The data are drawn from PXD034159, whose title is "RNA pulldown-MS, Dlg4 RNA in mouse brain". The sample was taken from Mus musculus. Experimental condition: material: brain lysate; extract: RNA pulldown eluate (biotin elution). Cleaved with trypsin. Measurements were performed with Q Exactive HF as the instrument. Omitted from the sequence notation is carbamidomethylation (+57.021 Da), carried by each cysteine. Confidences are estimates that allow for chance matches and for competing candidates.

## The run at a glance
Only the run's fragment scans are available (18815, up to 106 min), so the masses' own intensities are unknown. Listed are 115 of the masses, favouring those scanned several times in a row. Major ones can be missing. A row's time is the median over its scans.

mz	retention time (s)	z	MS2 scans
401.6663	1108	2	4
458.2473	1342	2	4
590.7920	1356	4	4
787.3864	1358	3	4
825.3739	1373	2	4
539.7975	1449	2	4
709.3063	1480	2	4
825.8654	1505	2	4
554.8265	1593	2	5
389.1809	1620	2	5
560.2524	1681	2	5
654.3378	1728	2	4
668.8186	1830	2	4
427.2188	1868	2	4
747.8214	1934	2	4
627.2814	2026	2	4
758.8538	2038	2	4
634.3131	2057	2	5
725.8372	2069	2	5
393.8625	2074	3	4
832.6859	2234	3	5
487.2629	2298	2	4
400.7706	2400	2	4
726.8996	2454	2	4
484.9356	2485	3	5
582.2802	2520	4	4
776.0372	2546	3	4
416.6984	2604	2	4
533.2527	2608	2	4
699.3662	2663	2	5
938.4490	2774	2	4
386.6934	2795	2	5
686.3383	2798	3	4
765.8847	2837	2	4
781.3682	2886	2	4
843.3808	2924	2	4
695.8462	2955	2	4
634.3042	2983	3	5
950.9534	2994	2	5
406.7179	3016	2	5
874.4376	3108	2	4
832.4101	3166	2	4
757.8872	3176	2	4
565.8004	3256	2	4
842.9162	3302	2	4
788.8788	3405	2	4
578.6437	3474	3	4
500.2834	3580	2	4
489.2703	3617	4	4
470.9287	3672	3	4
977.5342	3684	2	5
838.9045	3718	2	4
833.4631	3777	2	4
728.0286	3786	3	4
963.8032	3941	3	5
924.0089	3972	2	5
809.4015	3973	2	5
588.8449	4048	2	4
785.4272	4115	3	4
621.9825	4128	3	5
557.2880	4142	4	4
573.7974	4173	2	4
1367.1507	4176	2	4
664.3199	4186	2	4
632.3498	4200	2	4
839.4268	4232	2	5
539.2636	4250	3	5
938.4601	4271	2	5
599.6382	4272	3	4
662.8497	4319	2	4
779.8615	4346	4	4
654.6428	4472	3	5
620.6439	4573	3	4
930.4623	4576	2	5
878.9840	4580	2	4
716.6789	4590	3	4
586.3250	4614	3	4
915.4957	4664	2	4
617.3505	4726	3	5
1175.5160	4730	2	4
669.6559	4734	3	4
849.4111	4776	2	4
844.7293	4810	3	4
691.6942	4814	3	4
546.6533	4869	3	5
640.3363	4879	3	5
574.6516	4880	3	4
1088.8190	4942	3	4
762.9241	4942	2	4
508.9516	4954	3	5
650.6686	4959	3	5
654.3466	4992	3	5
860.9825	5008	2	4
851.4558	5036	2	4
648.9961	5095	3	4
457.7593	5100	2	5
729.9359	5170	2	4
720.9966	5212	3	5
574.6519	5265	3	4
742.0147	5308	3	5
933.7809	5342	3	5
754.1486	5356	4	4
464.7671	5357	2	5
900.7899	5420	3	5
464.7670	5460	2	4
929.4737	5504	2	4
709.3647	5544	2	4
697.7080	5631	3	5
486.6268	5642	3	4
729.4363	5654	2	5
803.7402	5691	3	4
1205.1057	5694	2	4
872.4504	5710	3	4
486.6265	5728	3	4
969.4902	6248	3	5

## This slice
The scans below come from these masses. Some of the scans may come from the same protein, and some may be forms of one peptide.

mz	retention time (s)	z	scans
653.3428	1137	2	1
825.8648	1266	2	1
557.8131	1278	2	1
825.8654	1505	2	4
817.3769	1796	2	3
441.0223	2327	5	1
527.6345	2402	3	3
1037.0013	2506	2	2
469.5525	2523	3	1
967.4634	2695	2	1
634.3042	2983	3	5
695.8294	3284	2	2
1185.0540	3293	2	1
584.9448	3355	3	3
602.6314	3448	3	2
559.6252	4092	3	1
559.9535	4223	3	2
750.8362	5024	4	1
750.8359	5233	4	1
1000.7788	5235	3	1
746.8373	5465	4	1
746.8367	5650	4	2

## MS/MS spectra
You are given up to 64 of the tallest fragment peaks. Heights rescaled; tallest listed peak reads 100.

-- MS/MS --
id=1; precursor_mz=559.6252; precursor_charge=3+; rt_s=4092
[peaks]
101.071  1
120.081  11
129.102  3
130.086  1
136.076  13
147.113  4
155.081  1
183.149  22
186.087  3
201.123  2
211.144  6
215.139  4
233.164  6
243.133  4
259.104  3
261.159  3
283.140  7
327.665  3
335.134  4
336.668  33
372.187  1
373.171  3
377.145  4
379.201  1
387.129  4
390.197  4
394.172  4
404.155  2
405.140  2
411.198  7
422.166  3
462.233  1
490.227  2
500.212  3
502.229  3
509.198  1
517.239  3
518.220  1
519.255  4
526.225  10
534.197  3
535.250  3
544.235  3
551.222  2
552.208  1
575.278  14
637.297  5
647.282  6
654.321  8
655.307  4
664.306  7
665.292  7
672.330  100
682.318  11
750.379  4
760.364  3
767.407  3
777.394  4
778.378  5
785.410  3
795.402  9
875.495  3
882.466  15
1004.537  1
Peak assignments: {"101.071": "immonium Q", "120.081": "immonium F", "129.102": "y1-H2O", "130.086": "y1-NH3", "136.076": "immonium Y", "147.113": "y1", "155.081": "internal PG", "183.149": "internal IP-CO", "186.087": "internal GQ", "201.123": "internal LS", "211.144": "internal IP", "233.164": "a2", "259.104": "internal SNG", "261.159": "b2", "283.140": "internal PGQ", "327.665": "y6-H2O^2+", "335.134": "internal NGY", "336.668": "y6^2+", "372.187": "y3-H2O", "373.171": "y3-NH3", "390.197": "y3", "411.198": "internal PGQQ", "422.166": "internal SNGY", "462.233": "b4", "502.229": "b5-NH3", "519.255": "b5", "526.225": "internal PGQQD", "575.278": "y5", "654.321": "y6-H2O", "655.307": "y6-NH3", "664.306": "b6-H2O", "665.292": "b6-NH3", "672.330": "y6", "682.318": "b6", "767.407": "y7-H2O", "777.394": "b7-H2O", "778.378": "b7-NH3", "785.410": "y7", "795.402": "b7", "882.466": "y8"}
First choice: FLSNGYIPIPGQQDK (prob. 0.99)
Source protein: Myosin-10 (Myh10, Q61879)

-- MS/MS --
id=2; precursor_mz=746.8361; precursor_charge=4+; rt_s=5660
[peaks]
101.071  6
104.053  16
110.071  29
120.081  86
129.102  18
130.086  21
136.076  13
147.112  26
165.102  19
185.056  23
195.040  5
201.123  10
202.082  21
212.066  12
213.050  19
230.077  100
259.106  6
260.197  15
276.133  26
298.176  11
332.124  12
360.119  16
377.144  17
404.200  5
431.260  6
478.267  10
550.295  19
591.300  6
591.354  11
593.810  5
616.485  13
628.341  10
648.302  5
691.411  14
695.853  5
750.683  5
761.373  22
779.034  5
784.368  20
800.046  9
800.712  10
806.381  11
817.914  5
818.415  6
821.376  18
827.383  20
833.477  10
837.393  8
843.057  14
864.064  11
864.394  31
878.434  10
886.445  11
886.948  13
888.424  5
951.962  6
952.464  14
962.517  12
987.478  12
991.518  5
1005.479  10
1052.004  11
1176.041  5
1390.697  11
Peak assignments: {"101.071": "immonium Q", "104.053": "immonium M", "110.071": "immonium H", "120.081": "immonium F", "129.102": "y1-H2O", "130.086": "y1-NH3", "147.112": "y1", "201.123": "internal LS", "202.082": "a2", "212.066": "b2-H2O", "213.050": "b2-NH3", "230.077": "b2", "260.197": "y2", "276.133": "internal FQ", "332.124": "internal EAM", "360.119": "b3-NH3", "377.144": "b3", "478.267": "y4", "550.295": "y9^2+", "591.300": "y15^3+", "591.354": "y5", "593.810": "y10^2+", "695.853": "y12^2+", "750.683": "y19^3+", "761.373": "y13^2+", "784.368": "y20^3+", "817.914": "y14^2+", "818.415": "y14^2+ isotope", "827.383": "y21^3+", "833.477": "y7", "886.445": "y15^2+", "886.948": "y15^2+ isotope", "951.962": "y16^2+", "952.464": "y16^2+ isotope", "962.517": "y8", "987.478": "y17^2+", "1052.004": "y18^2+", "1176.041": "y20^2+", "1390.697": "y12"}
First choice: DNFQETM(+15.99)EAMHIMGFSHEEILSMLK (prob. 0.99)
Source protein: Myosin-10 (Myh10, Q61879)

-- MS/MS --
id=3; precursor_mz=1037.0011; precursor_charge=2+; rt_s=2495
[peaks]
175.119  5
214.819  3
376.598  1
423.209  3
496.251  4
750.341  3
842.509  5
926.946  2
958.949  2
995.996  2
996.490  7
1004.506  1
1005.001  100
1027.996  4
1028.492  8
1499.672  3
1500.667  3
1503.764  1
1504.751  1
Peak assignments: {"175.119": "y1", "423.209": "b3", "496.251": "y4", "926.946": "y16-CH4SO^2+", "958.949": "y16^2+", "996.490": "b8-H2O", "1005.001": "prec-CH4SO^2+", "1027.996": "prec-H2O^2+", "1028.492": "prec-NH3^2+", "1503.764": "y13"}
First choice: RHEM(+15.99)PPHIYAISESAYR (prob. 0.90)
Source protein: Myosin-10 (Myh10, Q61879)

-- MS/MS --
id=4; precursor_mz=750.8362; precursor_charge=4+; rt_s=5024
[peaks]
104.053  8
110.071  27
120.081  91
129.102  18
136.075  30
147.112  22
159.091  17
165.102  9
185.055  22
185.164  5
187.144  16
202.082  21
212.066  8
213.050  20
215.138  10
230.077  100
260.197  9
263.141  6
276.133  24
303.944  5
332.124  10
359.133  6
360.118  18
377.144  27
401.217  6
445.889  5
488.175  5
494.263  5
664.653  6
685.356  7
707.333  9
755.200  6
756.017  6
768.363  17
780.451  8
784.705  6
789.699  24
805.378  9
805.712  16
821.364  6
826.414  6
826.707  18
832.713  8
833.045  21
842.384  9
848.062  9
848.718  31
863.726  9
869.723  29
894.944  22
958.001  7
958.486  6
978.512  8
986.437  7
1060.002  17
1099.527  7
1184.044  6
Against scan 2, this peptide measures about 16.00 Da heavier. Recurring here: that scan's b2, b3, y1 and y2. Shifted by that mass, divided by the ion's charge: scan 2's y4 to 494.263, y8 to 978.512, y18^2+ to 1060.002, y19^3+ to 756.017, y20^2+ to 1184.044.
Peak assignments: {"104.053": "immonium M", "110.071": "immonium H", "120.081": "immonium F", "129.102": "y1-H2O", "147.112": "y1", "202.082": "a2", "212.066": "b2-H2O", "213.050": "b2-NH3", "230.077": "b2", "260.197": "y2", "276.133": "internal FQ", "332.124": "internal EAM", "359.133": "b3-H2O", "360.118": "b3-NH3", "377.144": "b3", "488.175": "b4-NH3", "494.263": "y4", "756.017": "y19^3+", "789.699": "y20^3+", "832.713": "y21^3+", "833.045": "y21^3+ isotope", "978.512": "y8", "1060.002": "y18^2+", "1184.044": "y20^2+"}
First choice: DNFQETM(+15.99)EAMHIMGFSHEEILSM(+15.99)LK (prob. 0.75); DNFQETMEAMHIM(+15.99)GFSHEEILSM(+15.99)LK (prob. 0.10); DNFQETMEAM(+15.99)HIMGFSHEEILSM(+15.99)LK (prob. 0.05)
The peaks do not settle the modification site.
Source protein: Myosin-10 (Myh10, Q61879)

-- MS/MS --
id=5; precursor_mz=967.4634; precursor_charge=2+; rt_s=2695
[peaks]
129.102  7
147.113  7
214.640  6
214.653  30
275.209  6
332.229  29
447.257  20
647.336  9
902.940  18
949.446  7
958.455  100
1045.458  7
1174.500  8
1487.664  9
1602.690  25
Peak assignments: {"129.102": "y1-H2O", "147.113": "y1", "275.209": "y2", "332.229": "y3", "447.257": "y4", "647.336": "y6", "902.940": "y16^2+", "958.455": "prec-H2O^2+", "1045.458": "b9", "1174.500": "b10", "1487.664": "b13", "1602.690": "b14"}
First choice: EERGDEVMVELAEN(+0.98)GKK (prob. 0.99)
Source protein: Myosin-10 (Myh10, Q61879)

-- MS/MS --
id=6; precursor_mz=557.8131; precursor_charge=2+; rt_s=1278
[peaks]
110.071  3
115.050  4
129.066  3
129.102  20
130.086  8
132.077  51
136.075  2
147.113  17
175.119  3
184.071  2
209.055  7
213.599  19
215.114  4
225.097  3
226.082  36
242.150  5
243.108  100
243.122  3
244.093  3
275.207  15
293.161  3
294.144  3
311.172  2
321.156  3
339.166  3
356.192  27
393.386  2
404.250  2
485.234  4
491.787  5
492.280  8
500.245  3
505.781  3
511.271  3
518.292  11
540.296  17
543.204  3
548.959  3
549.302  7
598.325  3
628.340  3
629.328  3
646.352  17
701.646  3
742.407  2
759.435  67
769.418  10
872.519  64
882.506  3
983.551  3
Peak assignments: {"129.102": "y1-H2O", "130.086": "y1-NH3", "147.113": "y1", "215.114": "a2", "225.097": "b2-H2O", "226.082": "b2-NH3", "242.150": "internal QI", "243.108": "b2", "244.093": "internal NE", "275.207": "y2", "339.166": "b3-NH3", "356.192": "b3", "404.250": "y3", "485.234": "internal LQNE", "491.787": "y8-H2O^2+", "492.280": "y8-NH3^2+", "500.245": "internal QNEK", "518.292": "y4", "549.302": "prec-NH3^2+", "628.340": "y5-H2O", "629.328": "y5-NH3", "646.352": "y5", "742.407": "y6-NH3", "759.435": "y6", "872.519": "y7", "983.551": "y8-NH3"}
First choice: NQILQNEKK (prob. 0.99)
Source protein: Myosin-10 (Myh10, Q61879)

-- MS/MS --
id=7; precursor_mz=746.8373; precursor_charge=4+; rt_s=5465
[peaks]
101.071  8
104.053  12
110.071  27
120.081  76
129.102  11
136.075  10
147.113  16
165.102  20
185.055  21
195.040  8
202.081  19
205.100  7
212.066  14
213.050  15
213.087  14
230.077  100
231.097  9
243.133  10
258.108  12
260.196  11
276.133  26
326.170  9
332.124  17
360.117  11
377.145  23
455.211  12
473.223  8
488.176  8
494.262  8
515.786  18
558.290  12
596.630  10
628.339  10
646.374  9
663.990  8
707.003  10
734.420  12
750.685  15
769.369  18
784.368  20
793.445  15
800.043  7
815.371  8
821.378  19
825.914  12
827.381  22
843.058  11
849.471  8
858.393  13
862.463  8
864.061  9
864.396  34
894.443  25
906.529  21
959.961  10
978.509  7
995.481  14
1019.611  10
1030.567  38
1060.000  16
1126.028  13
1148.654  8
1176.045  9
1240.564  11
The same precursor as scan 2, but 3 min earlier. A modification may sit on another residue here, which would move the fragments between the two sites. Recurring here: that scan's b2, b3, y1, y2, y19^3+, y20^2+, y20^3+ and y21^3+.
Peak assignments: {"101.071": "immonium Q", "104.053": "immonium M", "110.071": "immonium H", "120.081": "immonium F", "129.102": "y1-H2O", "147.113": "y1", "202.081": "a2", "212.066": "b2-H2O", "213.050": "b2-NH3", "213.087": "internal ET-H2O", "230.077": "b2", "231.097": "internal ET", "243.133": "internal EI", "258.108": "internal QE", "260.196": "y2", "276.133": "internal FQ", "332.124": "internal MEA", "360.117": "b3-NH3", "377.145": "b3", "488.176": "b4-NH3", "494.262": "y4", "558.290": "y9^2+", "596.630": "y15^3+", "663.990": "y17^3+", "707.003": "y18^3+", "750.685": "y19^3+", "769.369": "y13^2+", "784.368": "y20^3+", "825.914": "y14^2+", "827.381": "y21^3+", "849.471": "y7", "894.443": "y15^2+", "959.961": "y16^2+", "978.509": "y8", "995.481": "y17^2+", "1060.000": "y18^2+", "1176.045": "y20^2+", "1240.564": "y21^2+"}
First choice: DNFQETMEAMHIMGFSHEEILSM(+15.99)LK (prob. 0.99)
Source protein: Myosin-10 (Myh10, Q61879)

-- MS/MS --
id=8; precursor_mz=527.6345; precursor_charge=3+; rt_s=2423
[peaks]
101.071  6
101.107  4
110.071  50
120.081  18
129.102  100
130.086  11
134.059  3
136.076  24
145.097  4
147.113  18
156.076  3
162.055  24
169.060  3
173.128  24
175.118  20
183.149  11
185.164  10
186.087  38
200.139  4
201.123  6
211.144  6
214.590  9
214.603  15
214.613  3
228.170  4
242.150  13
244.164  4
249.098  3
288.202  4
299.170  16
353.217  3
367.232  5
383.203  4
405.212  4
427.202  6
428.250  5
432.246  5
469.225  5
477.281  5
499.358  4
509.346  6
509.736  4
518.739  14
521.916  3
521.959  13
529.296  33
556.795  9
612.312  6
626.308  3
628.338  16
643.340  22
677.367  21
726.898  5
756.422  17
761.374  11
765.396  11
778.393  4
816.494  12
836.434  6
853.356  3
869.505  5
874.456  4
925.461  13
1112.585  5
Peak assignments: {"101.071": "immonium Q", "101.107": "a1", "110.071": "immonium H", "129.102": "y1-H2O", "130.086": "y1-NH3", "136.076": "immonium Y", "147.113": "y1", "211.144": "b2-NH3", "228.170": "b2", "383.203": "y7^2+", "405.212": "internal IQY", "477.281": "b8^2+", "521.959": "prec-NH3^3+", "556.795": "y10^2+", "612.312": "y11-NH3^2+", "628.338": "y6", "677.367": "y12^2+", "726.898": "y13^2+", "765.396": "y7", "816.494": "b7", "836.434": "y8", "1112.585": "y10"}
First choice: KVIQYLAHVASSHK (prob. 0.99)
Source protein: Myosin-10 (Myh10, Q61879) (or a close relative)

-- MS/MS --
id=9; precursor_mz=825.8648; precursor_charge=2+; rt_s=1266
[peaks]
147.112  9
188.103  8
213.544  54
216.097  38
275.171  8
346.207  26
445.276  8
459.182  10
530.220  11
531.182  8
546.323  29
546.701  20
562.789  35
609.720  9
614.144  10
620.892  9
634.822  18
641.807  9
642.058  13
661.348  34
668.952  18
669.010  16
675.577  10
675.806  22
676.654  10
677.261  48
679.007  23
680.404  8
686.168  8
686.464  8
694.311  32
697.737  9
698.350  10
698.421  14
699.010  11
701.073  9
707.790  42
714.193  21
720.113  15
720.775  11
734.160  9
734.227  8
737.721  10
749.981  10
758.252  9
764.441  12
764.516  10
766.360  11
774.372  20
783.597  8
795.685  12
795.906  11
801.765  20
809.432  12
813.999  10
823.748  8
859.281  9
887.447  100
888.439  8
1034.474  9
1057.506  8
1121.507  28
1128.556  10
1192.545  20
Peak assignments: {"147.112": "y1", "188.103": "a2", "216.097": "b2", "275.171": "y2", "346.207": "y3", "445.276": "y4", "459.182": "b4", "530.220": "b5", "546.323": "y5", "661.348": "y6", "887.447": "y8", "1034.474": "y9", "1057.506": "y10-CH4SO", "1121.507": "y10", "1128.556": "y11-CH4SO", "1192.545": "y11"}
First choice: NTDQASM(+15.99)PEN(+0.98)TVAQK (prob. 0.99)
Source protein: Myosin-10 (Myh10, Q61879)

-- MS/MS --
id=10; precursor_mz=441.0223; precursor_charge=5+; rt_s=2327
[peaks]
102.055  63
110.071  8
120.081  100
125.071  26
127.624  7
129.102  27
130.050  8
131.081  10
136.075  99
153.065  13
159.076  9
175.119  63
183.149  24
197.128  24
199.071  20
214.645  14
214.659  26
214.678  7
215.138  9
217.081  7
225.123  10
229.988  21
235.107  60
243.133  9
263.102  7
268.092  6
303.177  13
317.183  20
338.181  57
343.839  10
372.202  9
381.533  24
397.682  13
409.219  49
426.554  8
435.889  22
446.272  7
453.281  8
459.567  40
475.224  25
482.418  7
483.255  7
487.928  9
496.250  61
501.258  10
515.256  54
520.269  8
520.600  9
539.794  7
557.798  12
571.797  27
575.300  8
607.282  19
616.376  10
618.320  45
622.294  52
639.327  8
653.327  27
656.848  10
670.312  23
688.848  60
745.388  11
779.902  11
Peak assignments: {"102.055": "immonium E", "110.071": "immonium H", "131.081": "internal SA-CO", "136.075": "immonium Y", "159.076": "internal SA", "175.119": "y1", "199.071": "internal SE-H2O", "217.081": "internal SE", "235.107": "internal YA", "338.181": "y2", "343.839": "b8^3+", "381.533": "b9^3+", "409.219": "y3", "435.889": "b10^3+", "459.567": "b11^3+", "496.250": "y4", "515.256": "b8^2+", "571.797": "b9^2+", "607.282": "y5-H2O", "653.327": "b10^2+", "688.848": "b11^2+", "745.388": "b12^2+", "779.902": "b13-H2O^2+"}
First choice: KRHEM(+15.99)PPHIYAISESAYR (prob. 0.99)
Source protein: Myosin-10 (Myh10, Q61879)

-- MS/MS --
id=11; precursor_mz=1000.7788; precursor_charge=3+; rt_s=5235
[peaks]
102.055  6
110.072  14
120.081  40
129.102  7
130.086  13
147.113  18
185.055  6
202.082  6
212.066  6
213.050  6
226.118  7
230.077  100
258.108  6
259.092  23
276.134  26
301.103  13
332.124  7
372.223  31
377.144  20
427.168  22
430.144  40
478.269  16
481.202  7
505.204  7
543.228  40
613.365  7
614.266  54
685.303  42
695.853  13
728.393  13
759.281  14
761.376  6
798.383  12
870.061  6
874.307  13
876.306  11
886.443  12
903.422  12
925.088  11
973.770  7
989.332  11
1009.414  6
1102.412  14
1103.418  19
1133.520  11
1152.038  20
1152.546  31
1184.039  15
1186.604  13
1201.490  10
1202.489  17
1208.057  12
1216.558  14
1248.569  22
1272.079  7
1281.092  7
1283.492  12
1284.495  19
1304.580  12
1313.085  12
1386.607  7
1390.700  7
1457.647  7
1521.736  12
Relative to scan 7, the neutral mass is about 15.99 Da heavier. Recurring here: that scan's b2, b3 and y1. Shifted by that mass, divided by the ion's charge: scan 7's y20^2+ to 1184.039, y21^2+ to 1248.569.
Peak assignments: {"102.055": "immonium E", "110.072": "immonium H", "120.081": "immonium F", "129.102": "y1-H2O", "130.086": "y1-NH3", "147.113": "y1", "202.082": "a2", "212.066": "b2-H2O", "213.050": "b2-NH3", "230.077": "b2", "377.144": "b3", "478.269": "y4", "505.204": "b4", "695.853": "y12^2+", "761.376": "y13^2+", "886.443": "y15^2+", "1133.520": "y19^2+", "1152.038": "y20-CH4SO^2+", "1152.546": "y20-CH4SO^2+ isotope", "1184.039": "y20^2+", "1186.604": "y10", "1216.558": "y21-CH4SO^2+", "1248.569": "y21^2+", "1390.700": "y12", "1521.736": "y13"}
First choice: DNFQETM(+15.99)EAM(+15.99)HIMGFSHEEILSMLK (prob. 0.90)
Source protein: Myosin-10 (Myh10, Q61879)

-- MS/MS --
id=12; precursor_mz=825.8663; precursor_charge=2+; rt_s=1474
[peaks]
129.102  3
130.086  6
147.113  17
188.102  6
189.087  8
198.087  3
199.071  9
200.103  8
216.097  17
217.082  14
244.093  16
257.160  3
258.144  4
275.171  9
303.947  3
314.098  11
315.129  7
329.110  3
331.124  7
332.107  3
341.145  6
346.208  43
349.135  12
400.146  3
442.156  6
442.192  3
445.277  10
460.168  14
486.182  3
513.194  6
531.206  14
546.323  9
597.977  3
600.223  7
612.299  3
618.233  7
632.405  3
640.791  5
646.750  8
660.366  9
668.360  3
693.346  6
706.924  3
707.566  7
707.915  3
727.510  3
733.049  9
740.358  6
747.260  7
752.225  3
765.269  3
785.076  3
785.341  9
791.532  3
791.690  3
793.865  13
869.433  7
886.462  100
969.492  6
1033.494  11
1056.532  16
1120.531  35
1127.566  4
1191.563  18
The same precursor as scan 9, but 3 min later. A modification may sit on another residue here, which would move the fragments between the two sites. The peaks in common include that scan's y1, y2, y3, y4 and y5.
Peak assignments: {"129.102": "y1-H2O", "130.086": "y1-NH3", "147.113": "y1", "188.102": "internal NT-CO", "189.087": "a2", "198.087": "internal NT-H2O", "199.071": "b2-H2O", "200.103": "internal QA", "216.097": "internal NT", "217.082": "b2", "244.093": "internal DQ", "257.160": "y2-H2O", "258.144": "y2-NH3", "275.171": "y2", "314.098": "b3-H2O", "315.129": "internal DQA", "332.107": "b3", "341.145": "internal PEN", "346.208": "y3", "442.156": "b4-H2O", "442.192": "internal PENT", "445.277": "y4", "460.168": "b4", "513.194": "b5-H2O", "531.206": "b5", "546.323": "y5", "600.223": "b6-H2O", "612.299": "internal PENTVA", "618.233": "b6", "660.366": "y6", "747.260": "b7-H2O", "765.269": "b7", "793.865": "prec-CH4SO^2+", "869.433": "y8-NH3", "886.462": "y8", "969.492": "y9-CH4SO", "1033.494": "y9", "1056.532": "y10-CH4SO", "1120.531": "y10", "1127.566": "y11-CH4SO", "1191.563": "y11"}
First choice: N(+0.98)TDQASM(+15.99)PENTVAQK (prob. 0.95); NTDQ(+0.98)ASM(+15.99)PENTVAQK (prob. 0.05)
The peaks do not settle the modification site.
Source protein: Myosin-10 (Myh10, Q61879)

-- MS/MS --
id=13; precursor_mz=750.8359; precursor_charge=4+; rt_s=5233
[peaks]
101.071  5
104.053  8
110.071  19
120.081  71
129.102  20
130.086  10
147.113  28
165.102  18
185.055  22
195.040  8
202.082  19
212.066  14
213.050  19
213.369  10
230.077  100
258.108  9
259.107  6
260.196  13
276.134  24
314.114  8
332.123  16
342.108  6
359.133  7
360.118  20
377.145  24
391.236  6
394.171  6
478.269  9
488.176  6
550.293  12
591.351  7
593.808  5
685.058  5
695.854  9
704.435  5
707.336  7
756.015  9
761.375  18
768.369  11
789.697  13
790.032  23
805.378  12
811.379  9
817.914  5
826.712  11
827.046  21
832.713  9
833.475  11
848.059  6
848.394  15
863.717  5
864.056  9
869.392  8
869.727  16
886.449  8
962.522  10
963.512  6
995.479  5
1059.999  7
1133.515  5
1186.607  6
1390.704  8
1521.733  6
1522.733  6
Same neutral mass as scan 11, in a different charge state and at about the same time. Shared peaks include scan 11's y4, y10, y12, y12^2+, y13, y13^2+, y15^2+ and y19^2+.
Peak assignments: {"101.071": "immonium Q", "104.053": "immonium M", "110.071": "immonium H", "120.081": "immonium F", "129.102": "y1-H2O", "130.086": "y1-NH3", "147.113": "y1", "202.082": "a2", "212.066": "b2-H2O", "213.050": "b2-NH3", "230.077": "b2", "258.108": "internal QE", "260.196": "y2", "276.134": "internal FQ", "359.133": "b3-H2O", "360.118": "b3-NH3", "377.145": "b3", "391.236": "y3", "478.269": "y4", "488.176": "b4-NH3", "550.293": "y9^2+", "591.351": "y5", "593.808": "y10^2+", "695.854": "y12^2+", "704.435": "y6", "756.015": "y19^3+", "761.375": "y13^2+", "789.697": "y20^3+", "790.032": "y20^3+ isotope", "817.914": "y14^2+", "832.713": "y21^3+", "833.475": "y7", "886.449": "y15^2+", "962.522": "y8", "995.479": "y17^2+", "1059.999": "y18^2+", "1133.515": "y19^2+", "1186.607": "y10", "1390.704": "y12", "1521.733": "y13", "1522.733": "y13 isotope"}
First choice: DNFQETM(+15.99)EAM(+15.99)HIMGFSHEEILSMLK (prob. 0.99)
Source protein: Myosin-10 (Myh10, Q61879)

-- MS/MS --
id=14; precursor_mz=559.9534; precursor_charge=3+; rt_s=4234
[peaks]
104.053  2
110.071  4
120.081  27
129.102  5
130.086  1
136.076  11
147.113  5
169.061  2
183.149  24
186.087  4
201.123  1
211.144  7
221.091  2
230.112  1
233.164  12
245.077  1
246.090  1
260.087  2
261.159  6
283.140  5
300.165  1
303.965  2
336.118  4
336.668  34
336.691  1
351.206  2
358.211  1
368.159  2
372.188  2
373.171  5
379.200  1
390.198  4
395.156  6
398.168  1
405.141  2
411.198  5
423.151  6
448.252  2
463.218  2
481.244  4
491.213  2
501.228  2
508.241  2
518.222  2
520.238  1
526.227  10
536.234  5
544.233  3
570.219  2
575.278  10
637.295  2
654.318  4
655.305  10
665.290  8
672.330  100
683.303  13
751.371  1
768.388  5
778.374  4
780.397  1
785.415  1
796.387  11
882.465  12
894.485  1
Relative to scan 1, this peptide measures about 0.98 Da heavier. Shared peaks include scan 1's b2, y1, y3, y5, y6, y6^2+, y7 and y8. Shifted by that mass: that scan's b4 to 463.218, b5 to 520.238, b6 to 683.303, b7 to 796.387.
Peak assignments: {"120.081": "immonium F", "129.102": "y1-H2O", "130.086": "y1-NH3", "136.076": "immonium Y", "147.113": "y1", "183.149": "internal IP-CO", "186.087": "internal GQ", "201.123": "internal LS", "211.144": "internal IP", "221.091": "internal GY", "233.164": "a2", "260.087": "internal SN(+0.98)G", "261.159": "b2", "283.140": "internal PGQ", "336.118": "internal N(+0.98)GY", "336.668": "y6^2+", "372.188": "y3-H2O", "373.171": "y3-NH3", "390.198": "y3", "411.198": "internal PGQQ", "423.151": "internal SN(+0.98)GY", "463.218": "b4", "501.228": "y4-NH3", "520.238": "b5", "526.227": "internal PGQQD", "575.278": "y5", "654.318": "y6-H2O", "655.305": "y6-NH3", "665.290": "b6-H2O", "672.330": "y6", "683.303": "b6", "768.388": "y7-NH3", "778.374": "b7-H2O", "785.415": "y7", "796.387": "b7", "882.465": "y8"}
First choice: FLSN(+0.98)GYIPIPGQQDK (prob. 0.95)
Source protein: Myosin-10 (Myh10, Q61879)

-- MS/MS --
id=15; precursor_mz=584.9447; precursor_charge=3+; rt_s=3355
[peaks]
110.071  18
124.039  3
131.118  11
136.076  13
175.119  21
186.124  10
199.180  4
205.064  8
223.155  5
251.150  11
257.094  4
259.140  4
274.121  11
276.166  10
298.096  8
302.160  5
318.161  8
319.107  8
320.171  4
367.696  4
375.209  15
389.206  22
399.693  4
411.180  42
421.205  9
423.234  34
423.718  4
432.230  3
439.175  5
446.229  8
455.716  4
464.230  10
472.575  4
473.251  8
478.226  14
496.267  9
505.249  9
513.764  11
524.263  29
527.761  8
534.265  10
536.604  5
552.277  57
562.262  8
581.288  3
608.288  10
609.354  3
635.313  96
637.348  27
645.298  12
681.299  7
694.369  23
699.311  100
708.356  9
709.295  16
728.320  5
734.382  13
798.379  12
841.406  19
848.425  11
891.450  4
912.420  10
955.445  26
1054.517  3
Peak assignments: {"110.071": "immonium H", "175.119": "y1", "205.064": "internal GM(+15.99)", "223.155": "internal HL-CO", "251.150": "internal HL", "259.140": "y2-NH3", "274.121": "b2", "276.166": "y2", "298.096": "internal CH", "319.107": "internal GM(+15.99)N", "367.696": "y6-CH4SO^2+", "399.693": "y6^2+", "411.180": "b3", "421.205": "b7^2+", "423.234": "y3", "478.226": "b8^2+", "496.267": "a4", "524.263": "b4", "527.761": "b9^2+", "534.265": "y4-H2O", "552.277": "y4", "609.354": "a5", "635.313": "y5-CH4SO", "637.348": "b5", "681.299": "y5-H2O", "694.369": "b6", "699.311": "y5", "734.382": "y6-CH4SO", "798.379": "y6", "841.406": "b7", "848.425": "y7-CH4SO", "891.450": "b8-CH4SO", "912.420": "y7", "955.445": "b8", "1054.517": "b9"}
First choice: LCHLLGM(+15.99)NVM(+15.99)EFTR (prob. 0.99)
Source protein: Myosin-10 (Myh10, Q61879)

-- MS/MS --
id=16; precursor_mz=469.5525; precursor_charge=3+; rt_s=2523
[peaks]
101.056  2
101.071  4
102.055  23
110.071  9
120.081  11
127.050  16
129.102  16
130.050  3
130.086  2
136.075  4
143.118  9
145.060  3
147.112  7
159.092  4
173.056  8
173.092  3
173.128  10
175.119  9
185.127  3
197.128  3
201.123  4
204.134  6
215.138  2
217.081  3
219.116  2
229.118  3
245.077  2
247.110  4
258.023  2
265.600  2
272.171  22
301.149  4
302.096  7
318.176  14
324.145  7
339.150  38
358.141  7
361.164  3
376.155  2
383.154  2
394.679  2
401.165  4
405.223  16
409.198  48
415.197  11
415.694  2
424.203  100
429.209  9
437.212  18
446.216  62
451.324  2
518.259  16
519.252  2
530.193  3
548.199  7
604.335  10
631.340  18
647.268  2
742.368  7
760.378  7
Peak assignments: {"102.055": "immonium E", "129.102": "y1-H2O", "130.086": "y1-NH3", "145.060": "a2", "147.112": "y1", "173.056": "b2", "204.134": "y2", "301.149": "y3-NH3", "302.096": "b3", "318.176": "y3", "358.141": "internal EVM(+15.99)-H2O", "376.155": "internal EVM(+15.99)", "383.154": "b4-H2O", "401.165": "b4", "429.209": "y4-H2O", "518.259": "y5", "530.193": "b5-H2O", "548.199": "b5", "631.340": "y6", "647.268": "b6", "742.368": "y7-H2O", "760.378": "y7"}
First choice: GDEVM(+15.99)VELAENGK (prob. 0.99)
Source protein: Myosin-10 (Myh10, Q61879)

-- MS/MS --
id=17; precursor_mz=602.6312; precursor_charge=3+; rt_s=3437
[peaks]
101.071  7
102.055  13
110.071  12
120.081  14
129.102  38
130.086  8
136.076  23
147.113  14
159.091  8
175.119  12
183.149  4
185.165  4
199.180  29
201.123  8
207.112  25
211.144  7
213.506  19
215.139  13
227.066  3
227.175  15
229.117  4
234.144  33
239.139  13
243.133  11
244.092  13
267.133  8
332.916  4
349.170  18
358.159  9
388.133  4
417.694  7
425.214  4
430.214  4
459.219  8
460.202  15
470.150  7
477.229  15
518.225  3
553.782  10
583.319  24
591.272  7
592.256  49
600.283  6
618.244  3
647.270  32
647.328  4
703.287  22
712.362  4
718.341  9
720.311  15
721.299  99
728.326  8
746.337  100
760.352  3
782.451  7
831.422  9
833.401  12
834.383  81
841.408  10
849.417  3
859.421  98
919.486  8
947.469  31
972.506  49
Peak assignments: {"101.071": "immonium Q", "102.055": "immonium E", "129.102": "y1-H2O", "130.086": "y1-NH3", "147.113": "y1", "199.180": "internal LL-CO", "201.123": "internal EV-CO", "215.139": "internal LE-CO", "227.175": "internal LL", "229.117": "internal EV", "234.144": "y2", "243.133": "internal LE", "244.092": "internal DQ", "349.170": "y3", "358.159": "internal EEV", "388.133": "internal EEE", "417.694": "y7^2+", "430.214": "b7^2+", "459.219": "y4-H2O", "460.202": "y4-NH3", "477.229": "y4", "518.225": "b4", "592.256": "y5", "647.270": "b5", "703.287": "y6-H2O", "718.341": "a6", "721.299": "y6", "728.326": "b6-H2O", "746.337": "b6", "831.422": "a7", "834.383": "y7", "841.408": "b7-H2O", "859.421": "b7", "947.469": "y8", "972.506": "b8"}
First choice: KMEEEVLLLEDQN(+0.98)SK (prob. 0.99)
Source protein: Myosin-10 (Myh10, Q61879)

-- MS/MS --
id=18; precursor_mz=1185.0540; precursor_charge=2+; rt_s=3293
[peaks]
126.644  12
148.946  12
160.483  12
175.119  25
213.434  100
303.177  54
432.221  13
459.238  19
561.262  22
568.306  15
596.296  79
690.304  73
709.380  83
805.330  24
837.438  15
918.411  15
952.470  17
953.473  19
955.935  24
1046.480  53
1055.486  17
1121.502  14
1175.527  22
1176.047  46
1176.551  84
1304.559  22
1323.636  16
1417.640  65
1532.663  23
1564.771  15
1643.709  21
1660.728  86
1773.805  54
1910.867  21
Peak assignments: {"175.119": "y1", "303.177": "y3", "432.221": "y4", "459.238": "b4", "561.262": "y5", "596.296": "b5", "690.304": "y6", "709.380": "b6", "805.330": "y7", "837.438": "b7", "918.411": "y8", "952.470": "b8", "953.473": "b8 isotope", "955.935": "y16^2+", "1046.480": "y9", "1055.486": "y18^2+", "1176.047": "prec-H2O^2+", "1176.551": "prec-H2O^2+ isotope", "1304.559": "y11", "1323.636": "b11", "1417.640": "y12", "1532.663": "y13", "1564.771": "b13", "1643.709": "y14-NH3", "1660.728": "y14", "1773.805": "y15", "1910.867": "y16"}
First choice: KMQAHIQDLEEQLDEEEGAR (prob. 0.99)
Source protein: Myosin-10 (Myh10, Q61879)

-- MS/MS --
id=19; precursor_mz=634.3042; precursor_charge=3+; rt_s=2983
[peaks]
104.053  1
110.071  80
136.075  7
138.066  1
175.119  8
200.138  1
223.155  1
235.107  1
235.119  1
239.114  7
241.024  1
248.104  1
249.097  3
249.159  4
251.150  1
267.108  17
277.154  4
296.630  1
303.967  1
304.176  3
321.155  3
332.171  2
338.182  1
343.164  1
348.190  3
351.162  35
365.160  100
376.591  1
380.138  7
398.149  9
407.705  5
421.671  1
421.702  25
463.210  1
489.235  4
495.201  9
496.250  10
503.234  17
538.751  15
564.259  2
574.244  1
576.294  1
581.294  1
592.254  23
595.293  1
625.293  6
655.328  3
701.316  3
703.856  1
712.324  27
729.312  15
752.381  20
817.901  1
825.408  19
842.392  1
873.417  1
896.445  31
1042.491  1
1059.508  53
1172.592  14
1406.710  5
Compared with scan 10, this peptide measures about 300.18 Da lighter. Recurring here: scan 10's y1, y2 and y4. Moved by the same mass, divided by the ion's charge: that scan's b8^2+ to 365.160 (b6^2+ here), b9^2+ to 421.702 (b7^2+ here), b10^2+ to 503.234 (b8^2+ here), b11^2+ to 538.751 (b9^2+ here), b12^2+ to 595.293 (b10^2+ here).
Peak assignments: {"104.053": "immonium M", "110.071": "immonium H", "136.075": "immonium Y", "175.119": "y1", "223.155": "internal HI-CO", "235.107": "internal YA", "235.119": "internal PH", "239.114": "a2", "248.104": "b4^2+", "249.097": "b2-H2O", "249.159": "internal IY-CO", "251.150": "internal HI", "267.108": "b2", "277.154": "internal IY", "296.630": "b5^2+", "321.155": "y2-NH3", "332.171": "internal PPH", "338.182": "y2", "348.190": "internal IYA", "365.160": "b6^2+", "380.138": "b3-H2O", "398.149": "b3", "421.702": "b7^2+", "463.210": "internal MPPH", "495.201": "b4", "496.250": "y4", "503.234": "b8^2+", "538.751": "b9^2+", "564.259": "a5", "574.244": "b5-H2O", "592.254": "b5", "595.293": "b10^2+", "625.293": "y5", "655.328": "y11^2+", "701.316": "a6", "703.856": "y12^2+", "712.324": "y6", "729.312": "b6", "752.381": "y13^2+", "817.901": "y14^2+", "825.408": "y7", "842.392": "b7", "873.417": "y15-H2O^2+", "896.445": "y8", "1042.491": "y9-NH3", "1059.508": "y9", "1172.592": "y10", "1406.710": "y12"}
First choice: HEMPPHIYAISESAYR (prob. 0.99)
Source protein: Myosin-10 (Myh10, Q61879)

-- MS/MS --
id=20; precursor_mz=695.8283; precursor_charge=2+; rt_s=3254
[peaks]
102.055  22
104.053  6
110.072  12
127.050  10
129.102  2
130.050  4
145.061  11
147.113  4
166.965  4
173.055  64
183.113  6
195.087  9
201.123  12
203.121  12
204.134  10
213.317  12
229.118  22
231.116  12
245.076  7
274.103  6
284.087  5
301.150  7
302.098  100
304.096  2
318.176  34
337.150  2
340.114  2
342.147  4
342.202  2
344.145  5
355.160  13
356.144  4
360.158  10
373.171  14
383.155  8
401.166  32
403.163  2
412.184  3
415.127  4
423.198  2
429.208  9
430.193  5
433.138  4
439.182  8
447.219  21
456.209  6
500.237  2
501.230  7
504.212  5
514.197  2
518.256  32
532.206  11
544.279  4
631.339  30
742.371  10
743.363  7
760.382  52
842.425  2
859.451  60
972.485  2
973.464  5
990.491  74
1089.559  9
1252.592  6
Compared with scan 16, the neutral mass is about 15.99 Da lighter. Shared peaks include scan 16's b3, b4, y1, y2, y3, y5, y6 and y7. Shifted by that mass: scan 16's b5 to 532.206.
Peak assignments: {"102.055": "immonium E", "104.053": "immonium M", "129.102": "y1-H2O", "145.061": "a2", "147.113": "y1", "173.055": "b2", "201.123": "internal EV-CO", "203.121": "internal VM-CO", "204.134": "y2", "229.118": "internal EV", "231.116": "internal VM", "245.076": "internal DE", "274.103": "a3", "284.087": "b3-H2O", "301.150": "y3-NH3", "302.098": "b3", "318.176": "y3", "342.147": "internal EVM-H2O", "342.202": "internal VEL", "344.145": "internal DEV", "360.158": "internal EVM", "373.171": "a4", "383.155": "b4-H2O", "401.166": "b4", "429.208": "y4-H2O", "430.193": "y4-NH3", "447.219": "y4", "501.230": "y5-NH3", "504.212": "a5", "514.197": "b5-H2O", "518.256": "y5", "532.206": "b5", "631.339": "y6", "742.371": "y7-H2O", "743.363": "y7-NH3", "760.382": "y7", "842.425": "y8-NH3", "859.451": "y8", "972.485": "y9-H2O", "973.464": "y9-NH3", "990.491": "y9", "1089.559": "y10"}
First choice: GDEVMVELAENGK (prob. 0.99)
Source protein: Myosin-10 (Myh10, Q61879)

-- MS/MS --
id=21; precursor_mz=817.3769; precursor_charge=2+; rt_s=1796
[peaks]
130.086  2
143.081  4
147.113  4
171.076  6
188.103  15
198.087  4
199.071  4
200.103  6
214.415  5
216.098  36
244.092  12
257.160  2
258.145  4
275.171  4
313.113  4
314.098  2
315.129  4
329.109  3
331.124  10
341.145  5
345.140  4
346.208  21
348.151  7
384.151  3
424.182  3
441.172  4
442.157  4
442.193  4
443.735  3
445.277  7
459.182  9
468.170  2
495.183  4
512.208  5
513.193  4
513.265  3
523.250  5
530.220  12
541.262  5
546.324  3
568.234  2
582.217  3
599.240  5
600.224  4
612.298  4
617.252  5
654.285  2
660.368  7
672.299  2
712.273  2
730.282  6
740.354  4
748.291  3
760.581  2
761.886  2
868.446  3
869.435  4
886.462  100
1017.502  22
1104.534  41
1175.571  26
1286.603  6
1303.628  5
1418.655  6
Against scan 9, this peptide measures about 16.98 Da lighter. Shared peaks include scan 9's b2, b4, b5, y1, y2, y3, y4 and y5. Moved by the same mass: scan 9's y9 to 1017.502, y10 to 1104.534, y11 to 1175.571.
Peak assignments: {"130.086": "y1-NH3", "147.113": "y1", "188.103": "a2", "198.087": "b2-H2O", "199.071": "b2-NH3", "200.103": "internal QA", "216.098": "b2", "244.092": "internal DQ", "257.160": "y2-H2O", "258.145": "y2-NH3", "275.171": "y2", "313.113": "b3-H2O", "314.098": "b3-NH3", "315.129": "internal DQA", "331.124": "b3", "341.145": "internal PEN", "345.140": "internal TDQ", "346.208": "y3", "441.172": "b4-H2O", "442.157": "b4-NH3", "442.193": "internal PENT", "443.735": "y8^2+", "445.277": "y4", "459.182": "b4", "512.208": "b5-H2O", "513.193": "b5-NH3", "530.220": "b5", "541.262": "internal PENTV", "546.324": "y5", "599.240": "b6-H2O", "600.224": "b6-NH3", "612.298": "internal PENTVA", "617.252": "b6", "660.368": "y6", "730.282": "b7-H2O", "748.291": "b7", "868.446": "y8-H2O", "869.435": "y8-NH3", "886.462": "y8", "1017.502": "y9", "1104.534": "y10", "1175.571": "y11", "1286.603": "y12-NH3", "1303.628": "y12", "1418.655": "y13"}
First choice: NTDQASMPENTVAQK (prob. 0.99)
Source protein: Myosin-10 (Myh10, Q61879)

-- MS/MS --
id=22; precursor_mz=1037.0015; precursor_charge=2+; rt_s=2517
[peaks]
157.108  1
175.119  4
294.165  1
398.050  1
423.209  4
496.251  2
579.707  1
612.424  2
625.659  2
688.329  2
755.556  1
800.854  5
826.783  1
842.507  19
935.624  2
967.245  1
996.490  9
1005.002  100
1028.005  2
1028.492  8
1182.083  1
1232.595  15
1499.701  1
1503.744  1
Same precursor as scan 3 and at about the same time. Recurring here: scan 3's b3, y1, y4 and y13.
Peak assignments: {"157.108": "y1-H2O", "175.119": "y1", "294.165": "b2", "423.209": "b3", "496.251": "y4", "1005.002": "prec-CH4SO^2+", "1028.492": "prec-NH3^2+", "1503.744": "y13"}
First choice: RHEM(+15.99)PPHIYAISESAYR (prob. 0.90)
Source protein: Myosin-10 (Myh10, Q61879)

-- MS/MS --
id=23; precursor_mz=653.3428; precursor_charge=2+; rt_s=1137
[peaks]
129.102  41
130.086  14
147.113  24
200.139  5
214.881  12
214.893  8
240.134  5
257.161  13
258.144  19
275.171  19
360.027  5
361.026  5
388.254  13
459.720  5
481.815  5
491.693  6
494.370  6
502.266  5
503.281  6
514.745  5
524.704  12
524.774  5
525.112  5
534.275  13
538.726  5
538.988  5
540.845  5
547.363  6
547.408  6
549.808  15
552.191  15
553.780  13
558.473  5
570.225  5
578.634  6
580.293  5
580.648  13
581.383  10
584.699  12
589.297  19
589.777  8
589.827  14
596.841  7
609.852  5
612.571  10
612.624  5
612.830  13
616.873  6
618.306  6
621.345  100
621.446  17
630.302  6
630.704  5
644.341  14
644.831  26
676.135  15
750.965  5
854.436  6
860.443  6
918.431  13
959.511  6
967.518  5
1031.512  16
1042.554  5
Peak assignments: {"129.102": "y1-H2O", "130.086": "y1-NH3", "147.113": "y1", "200.139": "b2", "257.161": "y2-H2O", "258.144": "y2-NH3", "275.171": "y2", "388.254": "y3", "459.720": "b8^2+", "503.281": "y4", "553.780": "y9^2+", "580.293": "b10^2+", "589.297": "y10^2+", "618.306": "y5", "621.345": "prec-CH4SO^2+", "644.341": "prec-H2O^2+", "644.831": "prec-NH3^2+", "854.436": "b8-CH4SO", "860.443": "y7", "918.431": "b8", "959.511": "y8", "967.518": "b9-CH4SO", "1031.512": "b9", "1042.554": "y9-CH4SO"}
First choice: KAM(+15.99)VNKDDIQK (prob. 0.99)
Source protein: Myosin-10 (Myh10, Q61879)

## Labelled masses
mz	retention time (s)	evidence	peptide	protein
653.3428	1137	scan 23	KAM(+15.99)VNKDDIQK	Myh10
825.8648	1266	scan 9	NTDQASM(+15.99)PEN(+0.98)TVAQK	Myh10
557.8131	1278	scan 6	NQILQNEKK	Myh10
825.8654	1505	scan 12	N(+0.98)TDQASM(+15.99)PENTVAQK (site uncertain)	Myh10
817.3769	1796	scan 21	NTDQASMPENTVAQK	Myh10
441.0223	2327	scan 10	KRHEM(+15.99)PPHIYAISESAYR	Myh10
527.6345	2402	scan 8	KVIQYLAHVASSHK	Myh10 (or a close relative)
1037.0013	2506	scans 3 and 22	RHEM(+15.99)PPHIYAISESAYR	Myh10
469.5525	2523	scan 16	GDEVM(+15.99)VELAENGK	Myh10
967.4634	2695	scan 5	EERGDEVMVELAEN(+0.98)GKK	Myh10
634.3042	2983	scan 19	HEMPPHIYAISESAYR	Myh10
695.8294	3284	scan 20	GDEVMVELAENGK	Myh10
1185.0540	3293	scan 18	KMQAHIQDLEEQLDEEEGAR	Myh10
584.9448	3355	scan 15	LCHLLGM(+15.99)NVM(+15.99)EFTR	Myh10
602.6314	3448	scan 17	KMEEEVLLLEDQN(+0.98)SK	Myh10
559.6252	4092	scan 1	FLSNGYIPIPGQQDK	Myh10
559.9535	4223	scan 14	FLSN(+0.98)GYIPIPGQQDK	Myh10
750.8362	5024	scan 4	DNFQETM(+15.99)EAMHIMGFSHEEILSM(+15.99)LK (site uncertain)	Myh10
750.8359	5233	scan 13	DNFQETM(+15.99)EAM(+15.99)HIMGFSHEEILSMLK	Myh10
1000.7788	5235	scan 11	DNFQETM(+15.99)EAM(+15.99)HIMGFSHEEILSMLK	Myh10
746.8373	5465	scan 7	DNFQETMEAMHIMGFSHEEILSM(+15.99)LK	Myh10
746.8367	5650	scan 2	DNFQETM(+15.99)EAMHIMGFSHEEILSMLK	Myh10

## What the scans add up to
- Scans 1, 2, 3, 4, 5, 6, 7, 8, 9, 10, 11, 12, 13, 14, 15, 16, 17, 18, 19, 20, 21, 22 and 23: 14 peptides of Myosin-10 (Myh10, Q61879). These scans cover residues 52-78, 146-163, 190-203, 309-348, 366-394, 938-966 and 982-996 of its 1976 residues. 1 of the peptides could also come from a close relative.